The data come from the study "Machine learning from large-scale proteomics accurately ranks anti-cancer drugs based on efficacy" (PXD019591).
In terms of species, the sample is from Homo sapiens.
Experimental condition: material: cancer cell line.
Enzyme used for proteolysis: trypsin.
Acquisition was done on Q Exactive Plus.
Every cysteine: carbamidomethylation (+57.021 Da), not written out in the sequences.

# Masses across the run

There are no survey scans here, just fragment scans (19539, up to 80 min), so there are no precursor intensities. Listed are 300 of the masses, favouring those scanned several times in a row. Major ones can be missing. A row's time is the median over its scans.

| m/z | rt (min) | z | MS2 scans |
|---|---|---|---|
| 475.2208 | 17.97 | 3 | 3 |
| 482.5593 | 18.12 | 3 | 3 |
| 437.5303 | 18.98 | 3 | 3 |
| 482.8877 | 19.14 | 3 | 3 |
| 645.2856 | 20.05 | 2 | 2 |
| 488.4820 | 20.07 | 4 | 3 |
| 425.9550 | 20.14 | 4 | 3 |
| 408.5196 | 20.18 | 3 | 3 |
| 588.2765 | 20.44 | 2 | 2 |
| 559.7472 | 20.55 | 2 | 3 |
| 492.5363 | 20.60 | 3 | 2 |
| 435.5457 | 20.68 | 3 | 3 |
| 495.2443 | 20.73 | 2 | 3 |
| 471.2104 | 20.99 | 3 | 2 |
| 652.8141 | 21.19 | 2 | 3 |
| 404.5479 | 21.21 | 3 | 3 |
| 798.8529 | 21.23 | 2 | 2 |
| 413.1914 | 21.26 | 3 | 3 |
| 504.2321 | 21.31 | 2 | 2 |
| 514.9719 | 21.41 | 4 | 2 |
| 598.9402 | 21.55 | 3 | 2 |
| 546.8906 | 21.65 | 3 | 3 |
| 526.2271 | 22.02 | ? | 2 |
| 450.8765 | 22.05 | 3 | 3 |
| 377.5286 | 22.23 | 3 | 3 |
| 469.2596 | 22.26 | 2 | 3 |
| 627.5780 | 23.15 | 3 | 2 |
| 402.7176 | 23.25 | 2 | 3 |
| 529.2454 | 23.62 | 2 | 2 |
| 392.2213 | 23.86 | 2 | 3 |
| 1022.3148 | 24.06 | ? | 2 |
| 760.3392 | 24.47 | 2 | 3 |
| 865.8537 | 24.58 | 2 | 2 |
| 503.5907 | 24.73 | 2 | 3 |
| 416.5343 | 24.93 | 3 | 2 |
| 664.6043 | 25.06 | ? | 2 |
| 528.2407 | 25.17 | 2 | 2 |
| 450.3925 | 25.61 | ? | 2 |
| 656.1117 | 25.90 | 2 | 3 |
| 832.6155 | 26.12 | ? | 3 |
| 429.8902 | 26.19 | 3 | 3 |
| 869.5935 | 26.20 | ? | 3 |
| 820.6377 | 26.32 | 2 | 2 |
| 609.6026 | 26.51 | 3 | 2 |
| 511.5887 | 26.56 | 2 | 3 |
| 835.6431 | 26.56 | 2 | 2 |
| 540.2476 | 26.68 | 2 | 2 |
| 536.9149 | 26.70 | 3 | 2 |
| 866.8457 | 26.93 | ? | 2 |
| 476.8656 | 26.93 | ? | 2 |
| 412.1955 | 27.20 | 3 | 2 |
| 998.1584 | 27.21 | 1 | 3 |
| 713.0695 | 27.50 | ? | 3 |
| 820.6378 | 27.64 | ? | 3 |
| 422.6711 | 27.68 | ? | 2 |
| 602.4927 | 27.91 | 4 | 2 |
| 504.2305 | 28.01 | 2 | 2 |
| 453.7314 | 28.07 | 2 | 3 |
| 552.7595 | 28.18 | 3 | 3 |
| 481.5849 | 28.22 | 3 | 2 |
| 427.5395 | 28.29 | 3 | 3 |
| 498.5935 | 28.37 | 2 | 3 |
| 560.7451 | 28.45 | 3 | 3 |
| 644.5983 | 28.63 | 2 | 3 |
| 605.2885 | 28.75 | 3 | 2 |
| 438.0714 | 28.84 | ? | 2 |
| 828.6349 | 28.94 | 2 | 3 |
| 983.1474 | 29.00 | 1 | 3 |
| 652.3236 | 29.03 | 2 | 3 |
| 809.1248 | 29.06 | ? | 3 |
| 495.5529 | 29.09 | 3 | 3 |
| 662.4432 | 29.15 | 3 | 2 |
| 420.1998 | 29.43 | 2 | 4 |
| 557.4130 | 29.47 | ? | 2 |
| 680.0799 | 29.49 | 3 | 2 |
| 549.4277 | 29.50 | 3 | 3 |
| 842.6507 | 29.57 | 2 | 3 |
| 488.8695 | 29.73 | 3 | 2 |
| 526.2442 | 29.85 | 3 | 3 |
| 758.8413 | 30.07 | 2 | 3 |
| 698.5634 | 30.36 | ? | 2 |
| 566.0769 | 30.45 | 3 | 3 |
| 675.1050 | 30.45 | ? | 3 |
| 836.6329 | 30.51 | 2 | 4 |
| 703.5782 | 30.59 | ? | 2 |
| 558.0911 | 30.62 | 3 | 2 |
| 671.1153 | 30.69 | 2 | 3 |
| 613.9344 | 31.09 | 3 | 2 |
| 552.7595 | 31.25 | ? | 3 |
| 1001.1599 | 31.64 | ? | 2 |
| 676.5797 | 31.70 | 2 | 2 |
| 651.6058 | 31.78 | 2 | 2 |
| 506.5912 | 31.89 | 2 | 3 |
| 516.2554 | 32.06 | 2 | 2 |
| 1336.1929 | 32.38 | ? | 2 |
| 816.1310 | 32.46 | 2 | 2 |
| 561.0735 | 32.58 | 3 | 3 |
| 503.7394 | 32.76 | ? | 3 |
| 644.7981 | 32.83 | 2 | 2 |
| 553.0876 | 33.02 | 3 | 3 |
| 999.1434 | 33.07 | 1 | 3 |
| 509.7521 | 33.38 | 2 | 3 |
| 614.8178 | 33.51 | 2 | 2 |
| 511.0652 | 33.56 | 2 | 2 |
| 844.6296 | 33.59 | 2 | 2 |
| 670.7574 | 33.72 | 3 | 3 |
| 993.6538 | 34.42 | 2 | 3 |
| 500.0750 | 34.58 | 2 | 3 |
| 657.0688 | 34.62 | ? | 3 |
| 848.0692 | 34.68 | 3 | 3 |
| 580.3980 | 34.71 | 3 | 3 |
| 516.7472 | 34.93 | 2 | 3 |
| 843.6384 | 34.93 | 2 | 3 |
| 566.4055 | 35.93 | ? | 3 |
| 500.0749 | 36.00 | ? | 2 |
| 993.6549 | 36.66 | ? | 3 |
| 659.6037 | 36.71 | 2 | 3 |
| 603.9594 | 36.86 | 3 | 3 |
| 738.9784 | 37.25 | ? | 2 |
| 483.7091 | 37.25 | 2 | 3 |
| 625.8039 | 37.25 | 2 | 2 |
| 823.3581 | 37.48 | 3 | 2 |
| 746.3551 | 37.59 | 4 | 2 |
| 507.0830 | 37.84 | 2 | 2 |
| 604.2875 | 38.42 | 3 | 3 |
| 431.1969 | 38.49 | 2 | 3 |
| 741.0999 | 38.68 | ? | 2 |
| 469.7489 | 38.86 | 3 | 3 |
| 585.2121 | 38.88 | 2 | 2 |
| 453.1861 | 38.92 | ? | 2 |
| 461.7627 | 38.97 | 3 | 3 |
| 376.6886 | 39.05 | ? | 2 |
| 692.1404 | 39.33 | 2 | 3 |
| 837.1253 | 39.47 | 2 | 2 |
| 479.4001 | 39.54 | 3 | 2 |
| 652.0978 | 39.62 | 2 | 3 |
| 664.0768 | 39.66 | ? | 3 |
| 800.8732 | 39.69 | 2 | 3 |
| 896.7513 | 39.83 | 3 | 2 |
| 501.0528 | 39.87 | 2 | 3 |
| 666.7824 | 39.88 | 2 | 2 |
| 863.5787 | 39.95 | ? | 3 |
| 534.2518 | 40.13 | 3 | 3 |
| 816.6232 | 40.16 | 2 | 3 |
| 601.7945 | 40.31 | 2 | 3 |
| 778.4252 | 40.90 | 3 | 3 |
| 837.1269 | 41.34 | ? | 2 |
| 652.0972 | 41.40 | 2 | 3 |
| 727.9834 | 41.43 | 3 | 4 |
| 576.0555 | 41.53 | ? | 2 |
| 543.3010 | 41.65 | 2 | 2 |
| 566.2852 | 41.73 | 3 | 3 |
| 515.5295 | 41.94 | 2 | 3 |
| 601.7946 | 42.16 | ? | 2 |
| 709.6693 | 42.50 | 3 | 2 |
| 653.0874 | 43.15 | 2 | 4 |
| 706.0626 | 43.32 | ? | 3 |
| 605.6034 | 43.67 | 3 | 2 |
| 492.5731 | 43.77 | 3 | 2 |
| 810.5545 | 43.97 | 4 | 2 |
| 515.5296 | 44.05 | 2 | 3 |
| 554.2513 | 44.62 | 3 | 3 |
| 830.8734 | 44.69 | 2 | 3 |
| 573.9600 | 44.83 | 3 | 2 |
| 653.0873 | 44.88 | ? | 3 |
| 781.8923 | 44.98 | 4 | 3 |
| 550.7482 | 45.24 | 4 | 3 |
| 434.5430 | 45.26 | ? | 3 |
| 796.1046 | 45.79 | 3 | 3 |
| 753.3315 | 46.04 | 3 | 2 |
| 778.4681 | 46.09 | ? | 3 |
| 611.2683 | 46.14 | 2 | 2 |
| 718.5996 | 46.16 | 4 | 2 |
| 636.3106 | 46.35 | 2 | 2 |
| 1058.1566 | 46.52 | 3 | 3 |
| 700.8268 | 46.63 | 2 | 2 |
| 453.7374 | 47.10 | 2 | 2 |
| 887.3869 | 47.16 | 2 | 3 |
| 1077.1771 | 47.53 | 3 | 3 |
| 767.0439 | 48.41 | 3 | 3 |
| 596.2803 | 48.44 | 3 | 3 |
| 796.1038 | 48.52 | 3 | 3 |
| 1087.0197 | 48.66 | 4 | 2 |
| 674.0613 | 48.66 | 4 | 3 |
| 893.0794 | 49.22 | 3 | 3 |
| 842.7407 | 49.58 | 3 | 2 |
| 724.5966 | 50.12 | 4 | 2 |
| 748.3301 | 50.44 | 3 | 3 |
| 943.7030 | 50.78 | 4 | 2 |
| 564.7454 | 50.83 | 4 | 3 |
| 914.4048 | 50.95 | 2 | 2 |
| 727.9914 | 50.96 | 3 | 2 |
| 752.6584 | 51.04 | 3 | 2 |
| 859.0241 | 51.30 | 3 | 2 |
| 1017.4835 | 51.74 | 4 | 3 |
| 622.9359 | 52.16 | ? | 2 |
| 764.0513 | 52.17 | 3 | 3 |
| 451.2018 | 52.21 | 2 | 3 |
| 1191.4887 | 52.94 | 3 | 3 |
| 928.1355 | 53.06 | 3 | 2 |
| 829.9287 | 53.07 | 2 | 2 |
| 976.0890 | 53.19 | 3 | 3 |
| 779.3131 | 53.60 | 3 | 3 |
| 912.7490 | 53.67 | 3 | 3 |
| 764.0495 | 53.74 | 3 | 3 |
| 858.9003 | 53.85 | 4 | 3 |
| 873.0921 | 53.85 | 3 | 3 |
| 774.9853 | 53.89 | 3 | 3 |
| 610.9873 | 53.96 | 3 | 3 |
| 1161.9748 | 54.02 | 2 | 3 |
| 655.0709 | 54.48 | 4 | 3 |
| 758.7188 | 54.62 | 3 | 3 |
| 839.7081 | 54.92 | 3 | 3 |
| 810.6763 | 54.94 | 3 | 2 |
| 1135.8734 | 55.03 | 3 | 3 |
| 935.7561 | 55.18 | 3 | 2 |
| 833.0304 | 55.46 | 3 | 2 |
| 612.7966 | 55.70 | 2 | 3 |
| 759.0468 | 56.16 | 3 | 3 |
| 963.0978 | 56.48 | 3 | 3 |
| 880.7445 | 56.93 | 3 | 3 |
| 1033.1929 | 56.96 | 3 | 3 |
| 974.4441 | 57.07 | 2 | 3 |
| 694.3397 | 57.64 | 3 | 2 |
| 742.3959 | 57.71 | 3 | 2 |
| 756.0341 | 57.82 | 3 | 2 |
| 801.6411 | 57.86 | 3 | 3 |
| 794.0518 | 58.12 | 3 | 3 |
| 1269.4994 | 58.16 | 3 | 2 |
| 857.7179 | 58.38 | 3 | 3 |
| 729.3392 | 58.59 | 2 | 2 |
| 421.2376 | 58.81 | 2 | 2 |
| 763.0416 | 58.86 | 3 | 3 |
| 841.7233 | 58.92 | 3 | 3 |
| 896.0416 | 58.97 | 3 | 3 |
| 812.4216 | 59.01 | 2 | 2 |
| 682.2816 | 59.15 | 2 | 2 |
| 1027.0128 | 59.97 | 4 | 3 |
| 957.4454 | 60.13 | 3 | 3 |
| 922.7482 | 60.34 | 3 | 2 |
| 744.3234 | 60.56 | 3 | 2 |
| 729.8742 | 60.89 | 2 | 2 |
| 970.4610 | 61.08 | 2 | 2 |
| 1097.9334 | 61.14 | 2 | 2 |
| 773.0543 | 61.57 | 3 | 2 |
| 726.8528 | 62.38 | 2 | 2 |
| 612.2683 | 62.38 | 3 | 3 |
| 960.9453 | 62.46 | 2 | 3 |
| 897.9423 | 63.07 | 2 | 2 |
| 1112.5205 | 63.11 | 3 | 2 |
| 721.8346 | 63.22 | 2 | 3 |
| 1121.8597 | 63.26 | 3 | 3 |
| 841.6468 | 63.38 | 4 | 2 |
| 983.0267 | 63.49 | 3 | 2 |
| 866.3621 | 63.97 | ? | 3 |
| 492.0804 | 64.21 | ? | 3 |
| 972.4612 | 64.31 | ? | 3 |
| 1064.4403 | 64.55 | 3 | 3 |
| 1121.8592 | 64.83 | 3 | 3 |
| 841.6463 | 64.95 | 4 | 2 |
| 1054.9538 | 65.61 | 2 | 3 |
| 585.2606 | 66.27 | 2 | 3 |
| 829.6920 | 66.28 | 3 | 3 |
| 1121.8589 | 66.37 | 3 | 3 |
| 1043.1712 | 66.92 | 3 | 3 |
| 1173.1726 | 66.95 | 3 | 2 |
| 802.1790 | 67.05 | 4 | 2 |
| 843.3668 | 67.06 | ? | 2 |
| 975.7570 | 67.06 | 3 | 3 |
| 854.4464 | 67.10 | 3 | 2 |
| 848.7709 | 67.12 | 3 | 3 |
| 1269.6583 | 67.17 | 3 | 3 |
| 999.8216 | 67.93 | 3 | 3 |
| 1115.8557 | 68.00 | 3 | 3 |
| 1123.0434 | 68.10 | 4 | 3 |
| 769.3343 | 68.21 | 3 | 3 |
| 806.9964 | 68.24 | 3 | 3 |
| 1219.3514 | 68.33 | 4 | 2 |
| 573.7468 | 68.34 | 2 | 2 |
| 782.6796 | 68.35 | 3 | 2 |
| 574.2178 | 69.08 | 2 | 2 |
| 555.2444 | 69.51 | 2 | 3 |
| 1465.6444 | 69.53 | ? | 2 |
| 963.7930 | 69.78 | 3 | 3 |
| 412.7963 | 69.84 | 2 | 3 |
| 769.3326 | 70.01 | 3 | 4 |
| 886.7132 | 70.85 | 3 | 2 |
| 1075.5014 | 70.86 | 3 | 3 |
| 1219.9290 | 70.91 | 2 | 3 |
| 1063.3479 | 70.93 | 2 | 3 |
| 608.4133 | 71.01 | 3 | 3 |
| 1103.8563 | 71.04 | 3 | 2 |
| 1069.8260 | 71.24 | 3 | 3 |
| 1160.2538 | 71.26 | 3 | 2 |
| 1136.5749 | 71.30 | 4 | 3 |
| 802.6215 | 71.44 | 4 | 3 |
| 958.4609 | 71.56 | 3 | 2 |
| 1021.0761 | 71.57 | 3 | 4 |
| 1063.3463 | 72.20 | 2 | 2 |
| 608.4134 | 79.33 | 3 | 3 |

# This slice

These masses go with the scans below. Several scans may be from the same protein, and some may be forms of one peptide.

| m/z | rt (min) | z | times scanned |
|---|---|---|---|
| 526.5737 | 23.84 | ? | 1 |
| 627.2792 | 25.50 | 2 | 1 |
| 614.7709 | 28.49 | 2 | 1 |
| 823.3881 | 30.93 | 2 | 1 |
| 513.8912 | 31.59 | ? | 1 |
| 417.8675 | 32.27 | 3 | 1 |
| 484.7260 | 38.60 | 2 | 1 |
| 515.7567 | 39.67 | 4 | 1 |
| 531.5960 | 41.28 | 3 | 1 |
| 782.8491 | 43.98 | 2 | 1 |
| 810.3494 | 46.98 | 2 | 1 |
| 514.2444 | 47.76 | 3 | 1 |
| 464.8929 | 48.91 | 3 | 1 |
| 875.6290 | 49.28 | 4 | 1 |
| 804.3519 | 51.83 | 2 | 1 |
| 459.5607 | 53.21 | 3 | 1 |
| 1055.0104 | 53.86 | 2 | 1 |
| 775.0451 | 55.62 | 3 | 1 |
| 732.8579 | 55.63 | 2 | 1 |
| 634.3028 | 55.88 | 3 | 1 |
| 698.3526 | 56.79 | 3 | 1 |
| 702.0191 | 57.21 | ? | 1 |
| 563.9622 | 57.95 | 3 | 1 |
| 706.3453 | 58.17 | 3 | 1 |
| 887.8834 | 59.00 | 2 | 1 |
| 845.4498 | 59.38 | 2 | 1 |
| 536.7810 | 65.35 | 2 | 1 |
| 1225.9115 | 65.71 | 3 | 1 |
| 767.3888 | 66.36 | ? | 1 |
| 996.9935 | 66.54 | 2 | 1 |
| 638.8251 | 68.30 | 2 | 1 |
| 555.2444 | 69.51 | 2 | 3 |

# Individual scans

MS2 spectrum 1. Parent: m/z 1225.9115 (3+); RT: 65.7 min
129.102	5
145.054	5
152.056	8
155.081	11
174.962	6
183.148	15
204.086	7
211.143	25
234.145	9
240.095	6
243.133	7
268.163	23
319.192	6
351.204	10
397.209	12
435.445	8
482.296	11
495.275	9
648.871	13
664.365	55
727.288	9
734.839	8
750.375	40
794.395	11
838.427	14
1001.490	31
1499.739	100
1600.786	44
Best candidate: KLDDQS[Phospho]EDEALELEGPLITPGSGSIYSSPGLYSK
Certainty: 0.90
Ions assigned: y15 (1499.739), y6 (664.365), y16 (1600.786), y15++ (750.375), y9 (1001.490), internal PL (211.143), internal GPL (268.163), internal PL-CO (183.148), y8 (838.427), y3 (397.209), internal GP (155.081), y2 (234.145), b12++ (727.288), b13-H3PO4++ (734.839), internal LE (243.133), y1-H2O (129.102)

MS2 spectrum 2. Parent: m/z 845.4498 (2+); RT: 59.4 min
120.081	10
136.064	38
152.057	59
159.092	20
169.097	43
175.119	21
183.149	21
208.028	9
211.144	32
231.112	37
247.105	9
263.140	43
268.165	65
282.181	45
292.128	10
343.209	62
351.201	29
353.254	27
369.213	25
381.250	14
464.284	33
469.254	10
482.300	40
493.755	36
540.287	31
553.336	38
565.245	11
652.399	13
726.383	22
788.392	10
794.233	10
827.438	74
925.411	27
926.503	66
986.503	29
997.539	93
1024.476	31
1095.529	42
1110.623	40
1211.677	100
Best candidate: IPAVTLAVTSVAGS[Phospho]PAR
Certainty: 0.99
Ions assigned: y13-H3PO4 (1211.677), y11-H3PO4 (997.539), y9-H3PO4 (827.438), y10-H3PO4 (926.503), internal PAV (268.165), y3 (343.209), b3 (282.181), internal PA (169.097), y11 (1095.529), y12-H3PO4 (1110.623), b5 (482.300), internal PAVTLA (553.336), b5-H2O (464.284), b2 (211.144), y10 (1024.476), y6-H3PO4 (540.287), y9 (925.411), a4 (353.254), internal PAVT (369.213), y8-H3PO4 (726.383), y1 (175.119), a2 (183.149), b4 (381.250), y5-H3PO4 (469.254)

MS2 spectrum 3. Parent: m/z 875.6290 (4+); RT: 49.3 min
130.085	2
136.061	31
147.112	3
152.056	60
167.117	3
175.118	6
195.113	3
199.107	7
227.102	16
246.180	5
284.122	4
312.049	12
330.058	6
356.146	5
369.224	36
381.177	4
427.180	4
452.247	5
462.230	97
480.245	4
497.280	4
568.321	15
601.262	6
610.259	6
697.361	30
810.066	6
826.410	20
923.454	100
Best candidate: GTEPS[Phospho]PGGT[Phospho]PQPSRPVS[Phospho]PAGPPEGVPEEAQPPR
Certainty: 0.20
Other candidates: GTEPS[Phospho]PGGTPQPS[Phospho]RPVS[Phospho]PAGPPEGVPEEAQPPR, probability 0.10; GT[Phospho]EPS[Phospho]PGGTPQPSRPVS[Phospho]PAGPPEGVPEEAQPPR, probability 0.10
Localization is not certain.
Ions assigned for the leading candidate: y8 (923.454), y8++ (462.230), y3 (369.224), y6 (697.361), y7 (826.410), internal EP (227.102), y5 (568.321), internal EP-CO (199.107), y1 (175.118), internal PEE (356.146), internal GPPE (381.177), internal PEG (284.122), y4 (497.280), internal PPEGV (480.245), internal PEEA (427.180), internal PP (195.113), internal PP-CO (167.117)

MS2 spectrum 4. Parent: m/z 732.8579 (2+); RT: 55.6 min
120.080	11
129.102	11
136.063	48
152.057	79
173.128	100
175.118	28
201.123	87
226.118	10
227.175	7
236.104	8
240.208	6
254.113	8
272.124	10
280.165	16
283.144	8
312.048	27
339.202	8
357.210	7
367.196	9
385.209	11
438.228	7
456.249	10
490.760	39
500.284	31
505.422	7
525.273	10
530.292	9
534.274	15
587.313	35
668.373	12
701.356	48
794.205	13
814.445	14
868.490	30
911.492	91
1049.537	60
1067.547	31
Best candidate: SIVSS[Phospho]PLNSPLDR
Certainty: 0.95
Other candidates: SIVS[Phospho]SPLNSPLDR, probability 0.05
Localization is not certain.
Ions assigned for the leading candidate: a2 (173.128), y8 (911.492), b2 (201.123), y6 (701.356), y9-H3PO4++ (490.760), y5 (587.313), y4 (500.284), y10-H3PO4 (1067.547), y1 (175.118), y10-H3PO4++ (534.274), y7 (814.445), y8++ (456.249)

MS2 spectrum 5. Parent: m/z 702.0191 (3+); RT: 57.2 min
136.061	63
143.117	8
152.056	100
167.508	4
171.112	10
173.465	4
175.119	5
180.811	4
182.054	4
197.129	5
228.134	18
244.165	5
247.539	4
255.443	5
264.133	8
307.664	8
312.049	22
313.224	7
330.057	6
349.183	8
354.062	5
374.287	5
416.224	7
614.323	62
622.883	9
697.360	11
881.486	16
Best candidate: GLGLGANLTEAQALT[Phospho]PTGPSR
Certainty: 0.90
Ions assigned: y6 (614.323), b3 (228.134), y9-H3PO4 (881.486), y7-H3PO4 (697.360), b2 (171.112), a2 (143.117), y7-H3PO4++ (349.183), y6++ (307.664), y4 (416.224), y1 (175.119)

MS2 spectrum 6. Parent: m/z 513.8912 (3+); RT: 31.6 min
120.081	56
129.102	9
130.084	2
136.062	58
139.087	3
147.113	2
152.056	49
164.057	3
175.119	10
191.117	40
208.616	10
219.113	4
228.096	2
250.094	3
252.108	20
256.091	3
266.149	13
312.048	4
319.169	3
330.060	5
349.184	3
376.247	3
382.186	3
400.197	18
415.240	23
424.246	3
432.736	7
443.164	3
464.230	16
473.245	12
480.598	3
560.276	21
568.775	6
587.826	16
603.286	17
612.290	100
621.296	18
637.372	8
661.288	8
Best candidate: AFSSRSYT[Phospho]SGPGSR
Certainty: 0.45
Other candidates: AFSSRS[Phospho]YTSGPGSR, probability 0.30; AFSS[Phospho]RSYTSGPGSR, probability 0.20
Localization is not certain.
Ions assigned for the leading candidate: y12-H3PO4++ (612.290), Imm-F (120.081), a2 (191.117), y6 (560.276), b7++ (400.197), y5 (473.245), y4++ (208.616), y1 (175.119), y12++ (661.288), y11-H3PO4++ (568.775), b2 (219.113), y3 (319.169)

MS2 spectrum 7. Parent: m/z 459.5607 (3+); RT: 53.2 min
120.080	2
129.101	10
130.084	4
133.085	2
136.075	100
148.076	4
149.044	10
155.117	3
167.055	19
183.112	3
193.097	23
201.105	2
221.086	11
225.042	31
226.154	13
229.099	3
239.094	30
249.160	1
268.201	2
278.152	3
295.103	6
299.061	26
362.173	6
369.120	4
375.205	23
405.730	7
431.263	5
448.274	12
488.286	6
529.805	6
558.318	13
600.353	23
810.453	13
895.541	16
Best candidate: YGYLS[Phospho]LPKPMK
Certainty: 0.95
Ions assigned: Imm-Y (136.075), a2 (193.097), y5 (600.353), y3 (375.205), y8-H3PO4 (895.541), y10-H3PO4++ (558.318), internal PK (226.154), y8-H3PO4++ (448.274), y1-H2O (129.101), y9-H3PO4++ (529.805), y1-NH3 (130.084), y2 (278.152), internal PM (229.099), internal PM-CO (201.105)

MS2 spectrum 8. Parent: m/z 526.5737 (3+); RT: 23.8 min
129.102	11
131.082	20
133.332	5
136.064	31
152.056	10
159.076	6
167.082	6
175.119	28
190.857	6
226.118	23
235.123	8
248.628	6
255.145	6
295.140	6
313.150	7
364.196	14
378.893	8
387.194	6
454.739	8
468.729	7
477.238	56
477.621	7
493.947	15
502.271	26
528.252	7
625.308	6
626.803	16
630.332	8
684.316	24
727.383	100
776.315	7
Best candidate: SATAS[Phospho]PQQPQAQQR
Certainty: 0.55
Other candidates: SAT[Phospho]ASPQQPQAQQR, probability 0.25; S[Phospho]ATASPQQPQAQQR, probability 0.10
Localization is not certain.
Ions assigned for the leading candidate: y6 (727.383), y1 (175.119), y4 (502.271), internal PQ (226.118), a2 (131.082), y6++ (364.196), y5 (630.332), b4-H2O (313.150), b2 (159.076)

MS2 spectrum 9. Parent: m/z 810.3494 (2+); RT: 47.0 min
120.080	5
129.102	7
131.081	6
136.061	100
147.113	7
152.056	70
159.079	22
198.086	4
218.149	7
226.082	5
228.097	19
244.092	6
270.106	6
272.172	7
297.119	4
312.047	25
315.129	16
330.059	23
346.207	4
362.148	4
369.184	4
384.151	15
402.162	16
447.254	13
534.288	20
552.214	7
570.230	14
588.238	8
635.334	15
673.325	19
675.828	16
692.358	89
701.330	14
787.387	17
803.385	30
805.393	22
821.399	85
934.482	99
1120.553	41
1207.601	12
Best candidate: SAS[Phospho]SSWLEGTSTQAK
Certainty: 0.75
Other candidates: S[Phospho]ASSSWLEGTSTQAK, probability 0.10; SASS[Phospho]SWLEGTSTQAK, probability 0.10
Localization is not certain.
Ions assigned for the leading candidate: y9 (934.482), y7 (692.358), y8 (821.399), y10 (1120.553), y8-H2O (803.385), b2 (159.079), y5 (534.288), b3-H3PO4 (228.097), b5-H3PO4 (402.162), b4-H3PO4 (315.129), y6 (635.334), b7-H3PO4 (701.330), y4 (447.254), y11 (1207.601), b6-H3PO4 (588.238), y2 (218.149), y1-H2O (129.102), y1 (147.113), a2 (131.081), y3 (346.207)

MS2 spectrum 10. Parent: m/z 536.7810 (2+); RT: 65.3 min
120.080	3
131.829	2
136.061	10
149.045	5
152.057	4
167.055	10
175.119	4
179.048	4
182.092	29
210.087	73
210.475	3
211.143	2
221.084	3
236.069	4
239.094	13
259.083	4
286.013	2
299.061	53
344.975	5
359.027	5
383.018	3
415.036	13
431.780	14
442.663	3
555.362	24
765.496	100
Best candidate: unidentified

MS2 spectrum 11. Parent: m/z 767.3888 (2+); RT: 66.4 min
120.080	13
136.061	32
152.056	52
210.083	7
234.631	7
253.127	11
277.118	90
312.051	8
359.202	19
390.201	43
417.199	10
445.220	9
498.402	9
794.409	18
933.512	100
Best candidate: FELLPTPPLS[Phospho]PSR
Certainty: 0.70
Other candidates: FELLPT[Phospho]PPLSPSR, probability 0.15
Localization is not certain.
Ions assigned for the leading candidate: y9-H3PO4 (933.512), b2 (277.118), b3 (390.201), y3 (359.202), Imm-F (120.080), y7++ (417.199)

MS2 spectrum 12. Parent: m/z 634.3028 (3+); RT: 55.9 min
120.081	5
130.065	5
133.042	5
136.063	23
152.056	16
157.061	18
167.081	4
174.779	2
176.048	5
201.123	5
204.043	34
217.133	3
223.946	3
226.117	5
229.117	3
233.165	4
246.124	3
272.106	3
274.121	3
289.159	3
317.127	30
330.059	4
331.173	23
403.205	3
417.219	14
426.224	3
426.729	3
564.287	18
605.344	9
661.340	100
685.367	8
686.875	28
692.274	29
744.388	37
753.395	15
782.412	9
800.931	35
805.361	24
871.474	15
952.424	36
Best candidate: SDLDYIRS[Phospho]PLPFQNR
Certainty: 0.99
Ions assigned: y5 (661.340), y12-H3PO4++ (744.388), y13-H3PO4++ (800.931), y11-H3PO4++ (686.875), y5++ (331.173), y4 (564.287), y7 (871.474), y3 (417.219), y10-H3PO4++ (605.344), Imm-F (120.081), internal DL-CO (201.123), y2 (289.159), internal DL (229.117)

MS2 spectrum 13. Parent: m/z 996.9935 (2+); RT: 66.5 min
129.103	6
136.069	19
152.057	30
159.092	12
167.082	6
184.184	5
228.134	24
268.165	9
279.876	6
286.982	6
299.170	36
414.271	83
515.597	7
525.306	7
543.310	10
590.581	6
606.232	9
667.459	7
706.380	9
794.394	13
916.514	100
Best candidate: INAWNS[Phospho]PTLPIYEPGLK
Certainty: 0.80
Other candidates: INAWNSPT[Phospho]LPIYEPGLK, probability 0.05
Localization is not certain.
Ions assigned for the leading candidate: y8 (916.514), y4 (414.271), b3 (299.170), b2 (228.134), Imm-W (159.092), y5 (543.310), internal PGL (268.165), y6 (706.380), y5-H2O (525.306), y1-H2O (129.103)

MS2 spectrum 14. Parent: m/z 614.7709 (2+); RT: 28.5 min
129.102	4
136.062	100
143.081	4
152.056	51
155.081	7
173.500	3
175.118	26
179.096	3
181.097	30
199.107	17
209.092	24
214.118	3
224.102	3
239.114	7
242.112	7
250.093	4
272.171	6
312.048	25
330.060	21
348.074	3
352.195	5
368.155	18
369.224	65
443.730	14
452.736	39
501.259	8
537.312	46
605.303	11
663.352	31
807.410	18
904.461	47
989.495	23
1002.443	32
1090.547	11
Best candidate: EPPGSGS[Phospho]PAPPR
Certainty: 0.95
Ions assigned: y3 (369.224), y10-H3PO4 (904.461), y5 (537.312), y10-H3PO4++ (452.736), y10 (1002.443), y7-H3PO4 (663.352), y1 (175.118), b2-H2O (209.092), y9-H3PO4 (807.410), a2 (199.107), y11-H3PO4++ (501.259), internal PG (155.081), internal PGS (242.112), y2 (272.171), y3-NH3 (352.195), internal PGS-H2O (224.102)

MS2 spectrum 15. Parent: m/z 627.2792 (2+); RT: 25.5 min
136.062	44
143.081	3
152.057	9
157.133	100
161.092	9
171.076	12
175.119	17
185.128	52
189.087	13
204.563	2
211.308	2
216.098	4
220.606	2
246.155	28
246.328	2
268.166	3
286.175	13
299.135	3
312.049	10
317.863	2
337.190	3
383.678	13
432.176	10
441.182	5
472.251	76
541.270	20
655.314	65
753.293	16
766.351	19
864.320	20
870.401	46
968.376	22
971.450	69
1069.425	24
Best candidate: AITSQNS[Phospho]PEAR
Certainty: 0.99
Ions assigned: a2 (157.133), y4 (472.251), y9-H3PO4 (971.450), y6-H3PO4 (655.314), b2 (185.128), y8-H3PO4 (870.401), y2 (246.155), y9 (1069.425), y8 (968.376), y5-H3PO4 (541.270), y7-NH3 (864.320), y1 (175.119), y6 (753.293), b3 (286.175), internal TS (189.087), internal TS-H2O (171.076), y7-H2O++ (432.176), internal TS-CO (161.092), y7++ (441.182), internal SQ (216.098), b3-H2O (268.166)

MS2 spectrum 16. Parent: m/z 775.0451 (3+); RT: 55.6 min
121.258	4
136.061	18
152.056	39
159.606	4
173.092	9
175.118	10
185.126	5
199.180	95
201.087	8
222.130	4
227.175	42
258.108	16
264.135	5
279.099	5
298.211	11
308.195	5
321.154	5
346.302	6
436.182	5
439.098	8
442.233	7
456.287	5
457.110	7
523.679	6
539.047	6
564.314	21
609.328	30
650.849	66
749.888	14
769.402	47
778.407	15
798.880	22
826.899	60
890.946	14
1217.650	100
Best candidate: IIAEGAN[Deamidated]GPT[Phospho]TPEADKIFLER
Certainty: 0.85
Other candidates: IIAEGANGPTT[Phospho]PEADKIFLER as its M+1 isotope, probability 0.05
Ions assigned for the leading candidate: y10 (1217.650), a2 (199.180), y11-H2O++ (650.849), b2 (227.175), y10++ (609.328), y13++ (798.880), y4 (564.314), internal AEG (258.108), y14-H3PO4++ (778.407), b3 (298.211), y1 (175.118), internal AE-CO (173.092), internal AE (201.087), internal IA (185.126)

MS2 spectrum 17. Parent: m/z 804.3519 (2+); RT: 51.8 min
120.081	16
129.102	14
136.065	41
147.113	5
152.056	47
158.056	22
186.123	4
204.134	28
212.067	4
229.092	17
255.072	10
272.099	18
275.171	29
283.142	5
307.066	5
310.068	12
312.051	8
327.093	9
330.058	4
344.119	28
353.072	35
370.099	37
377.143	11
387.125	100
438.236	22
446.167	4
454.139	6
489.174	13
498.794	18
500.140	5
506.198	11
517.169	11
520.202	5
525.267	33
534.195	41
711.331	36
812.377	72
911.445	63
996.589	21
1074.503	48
Best candidate: [Carbamyl]-NNDFYVTGESYAGK
Certainty: 0.85
Ions assigned: b3 (387.125), y8 (812.377), y9 (911.445), y10 (1074.503), b4 (534.195), b3-NH3 (370.099), y7 (711.331), y5 (525.267), y3 (275.171), y2 (204.134), y4 (438.236), b1 (158.056), b2 (272.099), Imm-F (120.081), y1-H2O (129.102), b4-NH3 (517.169), a4 (506.198), internal NDF (377.143), b2-NH3 (255.072), y1 (147.113), y2-H2O (186.123)

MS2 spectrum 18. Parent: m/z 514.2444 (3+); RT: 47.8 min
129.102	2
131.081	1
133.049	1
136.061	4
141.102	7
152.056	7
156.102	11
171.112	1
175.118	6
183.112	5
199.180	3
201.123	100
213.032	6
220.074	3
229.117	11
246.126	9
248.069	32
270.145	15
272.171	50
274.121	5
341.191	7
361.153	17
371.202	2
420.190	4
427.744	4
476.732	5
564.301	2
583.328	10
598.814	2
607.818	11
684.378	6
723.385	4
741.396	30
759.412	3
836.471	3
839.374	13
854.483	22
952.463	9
Best candidate: DISCILGTGGKS[Phospho]PR
Certainty: 0.99
Ions assigned: a2 (201.123), y2 (272.171), internal SC (248.069), y8-H3PO4 (741.396), y9-H3PO4 (854.483), internal ISC (361.153), y8 (839.374), b2 (229.117), y12-H3PO4++ (607.818), y6-H3PO4 (583.328), internal CI-CO (246.126), y9 (952.463), y3-H3PO4 (341.191), y7-H3PO4 (684.378), y1 (175.118), y9++ (476.732), internal CI (274.121), y9-H3PO4++ (427.744), y8++ (420.190), internal SC-CO (220.074), y8-H3PO4++ (371.202), y11-H3PO4++ (564.301), internal LG (171.112)

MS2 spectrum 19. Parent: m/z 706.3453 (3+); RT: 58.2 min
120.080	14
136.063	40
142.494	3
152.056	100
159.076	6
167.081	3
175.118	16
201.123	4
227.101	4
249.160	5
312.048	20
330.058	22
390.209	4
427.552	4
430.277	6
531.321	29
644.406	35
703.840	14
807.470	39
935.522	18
Best candidate: GALRAS[Phospho]GEMASAQYITAALR
Certainty: 0.45
Other candidates: GALRASGEMAS[Phospho]AQYITAALR, probability 0.40
Localization is not certain.
Ions assigned for the leading candidate: y7 (807.470), y6 (644.406), y5 (531.321), y8 (935.522), y1 (175.118), y4 (430.277)

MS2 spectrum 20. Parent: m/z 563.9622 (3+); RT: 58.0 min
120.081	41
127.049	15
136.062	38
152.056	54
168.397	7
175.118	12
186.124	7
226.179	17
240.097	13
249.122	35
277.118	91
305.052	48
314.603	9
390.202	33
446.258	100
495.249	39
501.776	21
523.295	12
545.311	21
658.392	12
Best candidate: FELLPTPPLS[Phospho]PSRR
Certainty: 0.75
Other candidates: FELLPTPPLSPS[Phospho]RR, probability 0.15
Localization is not certain.
Ions assigned for the leading candidate: y8-H3PO4++ (446.258), b2 (277.118), Imm-F (120.081), y8++ (495.249), a2 (249.122), b3 (390.202), y10-H3PO4++ (545.311), y1 (175.118), y12-H3PO4++ (658.392)

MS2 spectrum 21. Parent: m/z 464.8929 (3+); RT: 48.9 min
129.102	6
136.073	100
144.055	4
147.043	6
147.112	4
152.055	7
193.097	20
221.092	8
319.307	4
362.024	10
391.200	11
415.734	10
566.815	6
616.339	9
Best candidate: YGYLS[Phospho]LPKPM[Oxidation]K
Certainty: 0.40
Other candidates: YGY[Phospho]LSLPKPM[Oxidation]K, probability 0.40; Y[Phospho]GYLSLPKPM[Oxidation]K, probability 0.05
Localization is not certain.
Ions assigned for the leading candidate: Imm-Y (136.073), a2 (193.097), y3 (391.200), y5 (616.339), b2 (221.092), y1-H2O (129.102), y1 (147.112)

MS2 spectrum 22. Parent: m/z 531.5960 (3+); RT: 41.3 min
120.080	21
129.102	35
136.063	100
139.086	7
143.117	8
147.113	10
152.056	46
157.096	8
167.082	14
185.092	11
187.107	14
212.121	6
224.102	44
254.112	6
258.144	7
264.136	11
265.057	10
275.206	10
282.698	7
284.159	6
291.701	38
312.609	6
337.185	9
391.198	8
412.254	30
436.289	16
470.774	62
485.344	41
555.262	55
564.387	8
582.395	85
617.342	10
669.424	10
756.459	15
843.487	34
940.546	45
Best candidate: S[Phospho]PGLSMPSSSPPIKK
Certainty: 0.99
Ions assigned: y5 (582.395), y9++ (470.774), b6-H3PO4 (555.262), y9 (940.546), b3-H3PO4 (224.102), y4 (485.344), y5++ (291.701), y1-H2O (129.102), y8 (843.487), internal PPIK (436.289), y7 (756.459), b2-H3PO4 (167.082), internal PS (185.092), y1 (147.113), y2 (275.206), y6 (669.424), b2 (265.057), b4-H3PO4 (337.185), internal PS-CO (157.096), internal GLS (258.144)

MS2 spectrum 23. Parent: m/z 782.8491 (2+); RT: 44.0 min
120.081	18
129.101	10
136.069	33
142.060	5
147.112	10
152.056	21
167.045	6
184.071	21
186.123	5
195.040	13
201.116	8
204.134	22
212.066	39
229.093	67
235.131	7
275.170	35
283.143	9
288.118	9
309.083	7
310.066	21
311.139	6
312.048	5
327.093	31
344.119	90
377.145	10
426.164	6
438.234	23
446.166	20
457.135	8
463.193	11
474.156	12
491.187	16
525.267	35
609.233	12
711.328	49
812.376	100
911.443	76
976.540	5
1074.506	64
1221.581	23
Against scan 17, this peptide measures about 43.01 Da lighter. The peaks in common include that scan's y2, y3, y4, y5, y7, y8, y9 and y10. Shifted by that mass: that scan's b2 to 229.093, b3 to 344.119, b4 to 491.187.
Best candidate: NNDFYVTGESYAGK
Certainty: 0.99
Ions assigned: y8 (812.376), b3 (344.119), y9 (911.443), b2 (229.093), y10 (1074.506), y7 (711.328), b2-NH3 (212.066), y5 (525.267), y3 (275.170), b3-NH3 (327.093), y4 (438.234), y11 (1221.581), y2 (204.134), Imm-F (120.081), b4 (491.187), b4-NH3 (474.156), a4 (463.193), y1 (147.112), internal NDF (377.145), y1-H2O (129.101), internal TGE (288.118), internal FY-CO (283.143), internal DFY (426.164), internal FY (311.139), y2-H2O (186.123)

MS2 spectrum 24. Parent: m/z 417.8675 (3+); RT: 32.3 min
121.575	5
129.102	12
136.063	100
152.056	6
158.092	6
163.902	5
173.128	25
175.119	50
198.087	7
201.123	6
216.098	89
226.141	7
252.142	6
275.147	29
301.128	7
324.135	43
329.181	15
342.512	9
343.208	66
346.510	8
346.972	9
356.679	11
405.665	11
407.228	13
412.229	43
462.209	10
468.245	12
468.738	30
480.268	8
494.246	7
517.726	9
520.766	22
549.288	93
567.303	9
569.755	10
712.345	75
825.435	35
Best candidate: LSQLYHS[Phospho]PAR
Certainty: 0.99
Ions assigned: y5-H3PO4 (549.288), internal SQ (216.098), y6-H3PO4 (712.345), y3 (343.208), y1 (175.119), y4-H3PO4 (412.229), y5++ (324.135), y7-H3PO4 (825.435), y5-H3PO4++ (275.147), a2 (173.128), y9-H3PO4++ (520.766), b3 (329.181), y6++ (405.665), y6-H3PO4++ (356.679), y9++ (569.755), y7++ (462.209), y8-NH3++ (517.726), internal YH (301.128), internal SQ-H2O (198.087), y1-NH3 (158.092), b2 (201.123)

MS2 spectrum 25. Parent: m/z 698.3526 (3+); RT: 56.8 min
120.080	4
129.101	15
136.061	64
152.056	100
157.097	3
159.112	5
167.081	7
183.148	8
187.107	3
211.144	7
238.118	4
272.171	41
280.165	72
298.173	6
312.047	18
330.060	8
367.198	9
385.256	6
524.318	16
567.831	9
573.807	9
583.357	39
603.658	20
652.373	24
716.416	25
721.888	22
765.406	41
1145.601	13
Best candidate: VSS[Phospho]PLSPLSPGIKS[Phospho]PTIPR
Certainty: 0.90
Other candidates: VS[Phospho]SPLSPLSPGIKS[Phospho]PTIPR, probability 0.10
Localization is not certain.
Ions assigned for the leading candidate: internal PLS-H2O (280.165), y14++ (765.406), y2 (272.171), y5 (583.357), y14-H3PO4++ (716.416), y6-H3PO4 (652.373), y13++ (721.888), y10-H3PO4++ (524.318), y10 (1145.601), y11-H3PO4++ (567.831), internal PL-CO (183.148), internal PL (211.144), y3 (385.256), internal PLS (298.173), a2 (159.112), b2 (187.107)

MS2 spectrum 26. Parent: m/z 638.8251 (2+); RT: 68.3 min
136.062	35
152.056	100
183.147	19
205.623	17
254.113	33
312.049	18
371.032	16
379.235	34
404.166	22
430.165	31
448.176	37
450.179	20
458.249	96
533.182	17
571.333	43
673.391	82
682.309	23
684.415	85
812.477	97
Best candidate: S[Phospho]PSLQLLPWR
Certainty: 0.80
Other candidates: SPS[Phospho]LQLLPWR, probability 0.20
Localization is not certain.
Ions assigned for the leading candidate: y6 (812.477), y3 (458.249), y5 (684.415), y4 (571.333), b3-H3PO4 (254.113)

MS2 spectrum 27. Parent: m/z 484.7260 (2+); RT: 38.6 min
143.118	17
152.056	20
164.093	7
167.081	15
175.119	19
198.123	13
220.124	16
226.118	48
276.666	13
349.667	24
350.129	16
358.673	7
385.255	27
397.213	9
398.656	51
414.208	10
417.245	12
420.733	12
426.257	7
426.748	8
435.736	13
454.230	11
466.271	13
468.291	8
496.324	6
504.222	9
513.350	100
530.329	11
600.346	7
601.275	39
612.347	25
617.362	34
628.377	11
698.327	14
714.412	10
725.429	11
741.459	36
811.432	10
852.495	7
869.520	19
Best candidate: SS[Phospho]PSLIER
Certainty: 0.75
Other candidates: S[Phospho]SPSLIER, probability 0.25
Localization is not certain.
Ions assigned for the leading candidate: y5 (617.362), y1 (175.119), parent-H3PO4++ (435.736), y3 (417.245), b5-H3PO4 (454.230), y4 (530.329), y6 (714.412)

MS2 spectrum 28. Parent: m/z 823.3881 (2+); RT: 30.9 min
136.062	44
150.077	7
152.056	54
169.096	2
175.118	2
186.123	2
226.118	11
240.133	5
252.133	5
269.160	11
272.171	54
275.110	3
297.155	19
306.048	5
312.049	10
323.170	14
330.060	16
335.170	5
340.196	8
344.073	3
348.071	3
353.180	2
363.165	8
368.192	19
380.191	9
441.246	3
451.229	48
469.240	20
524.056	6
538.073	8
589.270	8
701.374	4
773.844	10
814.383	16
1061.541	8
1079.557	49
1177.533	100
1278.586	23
Best candidate: AGPAATPAQAQAAST[Phospho]PR
Certainty: 0.75
Other candidates: AGPAATPAQAQAAS[Phospho]TPR, probability 0.15
Localization is not certain.
Ions assigned for the leading candidate: y11 (1177.533), y2 (272.171), y11-H3PO4 (1079.557), b6-H2O (451.229), y12 (1278.586), b6 (469.240), b5 (368.192), b4 (297.155), parent-H2O++ (814.383), a4 (269.160), b3 (226.118), y11++ (589.270), a5 (340.196), internal PAA (240.133), a6 (441.246), y1 (175.118), internal PA (169.096)

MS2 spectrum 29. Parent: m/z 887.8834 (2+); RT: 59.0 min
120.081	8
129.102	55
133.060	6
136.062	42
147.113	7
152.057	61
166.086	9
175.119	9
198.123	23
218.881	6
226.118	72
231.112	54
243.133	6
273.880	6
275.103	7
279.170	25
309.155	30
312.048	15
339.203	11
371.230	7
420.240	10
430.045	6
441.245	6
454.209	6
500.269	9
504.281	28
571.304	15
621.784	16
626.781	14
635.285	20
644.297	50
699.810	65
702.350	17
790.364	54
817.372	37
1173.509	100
Best candidate: KIEEAMDGSET[Phospho]PQLF
Certainty: 0.75
Other candidates: KIEEAMDGS[Phospho]ETPQLF, probability 0.20
Localization is not certain.
Ions assigned for the leading candidate: b11-H3PO4 (1173.509), b13-H3PO4++ (699.810), b7 (817.372), y4 (504.281), y2 (279.170), b6 (702.350), b5 (571.304), internal PQL (339.203), y1 (166.086), b4 (500.269), Imm-F (120.081), b3 (371.230)

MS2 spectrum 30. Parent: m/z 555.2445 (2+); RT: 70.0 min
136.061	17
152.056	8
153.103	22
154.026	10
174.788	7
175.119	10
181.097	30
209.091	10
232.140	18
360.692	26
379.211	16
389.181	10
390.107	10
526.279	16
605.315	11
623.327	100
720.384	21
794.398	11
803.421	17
Best candidate: [Gln->pyro-Glu]-QPT[Phospho]PPFFGR
Certainty: 0.99
Ions assigned: y5 (623.327), a2 (181.097), y6++ (360.692), y6 (720.384), y2 (232.140), y7-H3PO4 (803.421), y4 (526.279), y3 (379.211), b4-H3PO4 (389.181), b3 (390.107), y1 (175.119), b2 (209.091)

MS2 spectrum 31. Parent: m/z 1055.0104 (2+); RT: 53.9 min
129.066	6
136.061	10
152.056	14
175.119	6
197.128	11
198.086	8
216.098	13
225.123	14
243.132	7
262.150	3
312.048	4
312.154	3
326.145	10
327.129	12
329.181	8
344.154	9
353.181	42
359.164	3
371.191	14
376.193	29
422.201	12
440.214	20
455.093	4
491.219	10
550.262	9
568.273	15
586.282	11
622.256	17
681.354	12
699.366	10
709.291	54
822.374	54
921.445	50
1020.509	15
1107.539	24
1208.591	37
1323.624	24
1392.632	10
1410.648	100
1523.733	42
Best candidate: ELQSQISDTSVVLSMDNSR
Certainty: 0.99
Ions assigned: y13 (1410.648), y6 (709.291), y7 (822.374), y8 (921.445), b3-H2O (353.181), y14 (1523.733), y11 (1208.591), y3 (376.193), y10 (1107.539), y12 (1323.624), b4-H2O (440.214), y5 (622.256), b5-H2O (568.273), y9 (1020.509), b2-H2O (225.123), b3 (371.191), internal QS (216.098), b6-H2O (681.354), b5 (586.282), internal QSQ-H2O (326.145), y4 (491.219), y13-H2O (1392.632), b6 (699.366), internal QSQ (344.154), internal QS-H2O (198.086), internal LQS (329.181), b2 (243.132), y1 (175.119), y2 (262.150), y3-NH3 (359.164)

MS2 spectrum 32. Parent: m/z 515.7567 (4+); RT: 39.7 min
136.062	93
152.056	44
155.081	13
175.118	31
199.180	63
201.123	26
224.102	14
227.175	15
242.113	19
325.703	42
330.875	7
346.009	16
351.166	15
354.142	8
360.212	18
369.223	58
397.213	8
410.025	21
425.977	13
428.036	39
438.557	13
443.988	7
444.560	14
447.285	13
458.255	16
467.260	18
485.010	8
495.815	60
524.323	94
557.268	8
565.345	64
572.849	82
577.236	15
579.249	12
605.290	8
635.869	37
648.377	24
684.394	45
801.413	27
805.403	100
Best candidate: DTHPGSPGS[Phospho]PGPALRPLPAR
Certainty: 0.90
Ions assigned: y16++ (805.403), y10++ (524.323), y11++ (572.849), y9++ (495.815), y14-H3PO4++ (684.394), y13-H3PO4++ (635.869), y1 (175.118), internal PGS (242.113), b6-H2O (577.236), internal PGS-H2O (224.102), internal PG (155.081), y8++ (447.285), b3 (354.142), y9+++ (330.875)

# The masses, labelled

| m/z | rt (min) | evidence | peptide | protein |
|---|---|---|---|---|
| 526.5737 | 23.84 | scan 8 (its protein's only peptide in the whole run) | SATAS[Phospho]PQQPQAQQR (site uncertain) | SORBS1 (or a close relative) (rests on one peptide) |
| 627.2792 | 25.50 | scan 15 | AITSQNS[Phospho]PEAR | TCEA1 |
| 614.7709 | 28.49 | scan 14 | EPPGSGS[Phospho]PAPPR | GPATCH8 |
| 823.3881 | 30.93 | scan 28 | AGPAATPAQAQAAST[Phospho]PR (site uncertain) | TCOF1 |
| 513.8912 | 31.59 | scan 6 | AFSSRSYT[Phospho]SGPGSR (site uncertain) | KRT8 (or a close relative) |
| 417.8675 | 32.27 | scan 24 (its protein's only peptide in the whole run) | LSQLYHS[Phospho]PAR | ELAVL1 (rests on one peptide) |
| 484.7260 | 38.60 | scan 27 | SS[Phospho]PSLIER (site uncertain) | C1orf226 |
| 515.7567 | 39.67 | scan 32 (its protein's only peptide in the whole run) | DTHPGSPGS[Phospho]PGPALRPLPAR | ZNF444 (rests on one peptide) |
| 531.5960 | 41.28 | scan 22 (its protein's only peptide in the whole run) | S[Phospho]PGLSMPSSSPPIKK | KLF3 (rests on one peptide) |
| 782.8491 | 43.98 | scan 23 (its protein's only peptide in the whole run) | NNDFYVTGESYAGK | CPVL (rests on one peptide) |
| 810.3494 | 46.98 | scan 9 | SAS[Phospho]SSWLEGTSTQAK (site uncertain) | PPP1R12C |
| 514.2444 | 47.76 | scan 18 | DISCILGTGGKS[Phospho]PR | NUP107 |
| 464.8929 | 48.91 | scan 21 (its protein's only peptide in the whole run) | YGYLS[Phospho]LPKPM[Oxidation]K (site uncertain) | CTNNAL1 (rests on one peptide) |
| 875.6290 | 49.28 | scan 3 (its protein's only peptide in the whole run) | GTEPS[Phospho]PGGT[Phospho]PQPSRPVS[Phospho]PAGPPEGVPEEAQPPR (only a guess) | BCL7C, if the peptide is right (rests on one peptide) |
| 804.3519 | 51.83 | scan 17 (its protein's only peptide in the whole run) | [Carbamyl]-NNDFYVTGESYAGK | CPVL (rests on one peptide) |
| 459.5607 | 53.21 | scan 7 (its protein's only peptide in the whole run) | YGYLS[Phospho]LPKPMK | CTNNAL1 (rests on one peptide) |
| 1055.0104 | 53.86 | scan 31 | ELQSQISDTSVVLSMDNSR | KRT8 (or a close relative) |
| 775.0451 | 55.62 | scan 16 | IIAEGAN[Deamidated]GPT[Phospho]TPEADKIFLER (modification uncertain) | GLUD1 (or a close relative) |
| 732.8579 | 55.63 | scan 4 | SIVSS[Phospho]PLNSPLDR (site uncertain) | NUP153 |
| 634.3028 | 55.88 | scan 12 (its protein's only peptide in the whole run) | SDLDYIRS[Phospho]PLPFQNR | AKAP9 (rests on one peptide) |
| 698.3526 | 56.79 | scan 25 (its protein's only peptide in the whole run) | VSS[Phospho]PLSPLSPGIKS[Phospho]PTIPR (site uncertain) | CTTNBP2NL (rests on one peptide) |
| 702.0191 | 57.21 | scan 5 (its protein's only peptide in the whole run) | GLGLGANLTEAQALT[Phospho]PTGPSR | GPKOW (rests on one peptide) |
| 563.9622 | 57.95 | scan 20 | FELLPTPPLS[Phospho]PSRR (site uncertain) | MYC |
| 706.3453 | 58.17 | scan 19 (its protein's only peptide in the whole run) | GALRAS[Phospho]GEMASAQYITAALR (site uncertain) | USP14 (rests on one peptide) |
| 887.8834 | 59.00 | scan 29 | KIEEAMDGSET[Phospho]PQLF (site uncertain) | SF3B2 |
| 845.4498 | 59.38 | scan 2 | IPAVTLAVTSVAGS[Phospho]PAR | MTCL1 |
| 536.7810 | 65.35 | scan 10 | no label | - |
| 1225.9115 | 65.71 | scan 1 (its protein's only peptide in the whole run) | KLDDQS[Phospho]EDEALELEGPLITPGSGSIYSSPGLYSK | FERMT2 (rests on one peptide) |
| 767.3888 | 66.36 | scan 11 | FELLPTPPLS[Phospho]PSR (site uncertain) | MYC (or a close relative) |
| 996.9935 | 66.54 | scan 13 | INAWNS[Phospho]PTLPIYEPGLK (site uncertain) | UGDH |
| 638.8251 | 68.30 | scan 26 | S[Phospho]PSLQLLPWR (site uncertain) | PPP1R13L |
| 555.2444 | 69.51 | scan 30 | [Gln->pyro-Glu]-QPT[Phospho]PPFFGR | RBM14 |

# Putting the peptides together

- Scans 6 and 31: 2 peptides of Keratin, type II cytoskeletal 8 (KRT8, P05787). These scans cover residues 19-32 and 234-252 of its 483 residues. 1 of the peptides could also come from a close relative.
- Scans 11 and 20: 2 peptides of Myc proto-oncogene protein (MYC, P01106). These scans cover residues 68-81 of its 454 residues. 1 of the peptides could also come from a close relative.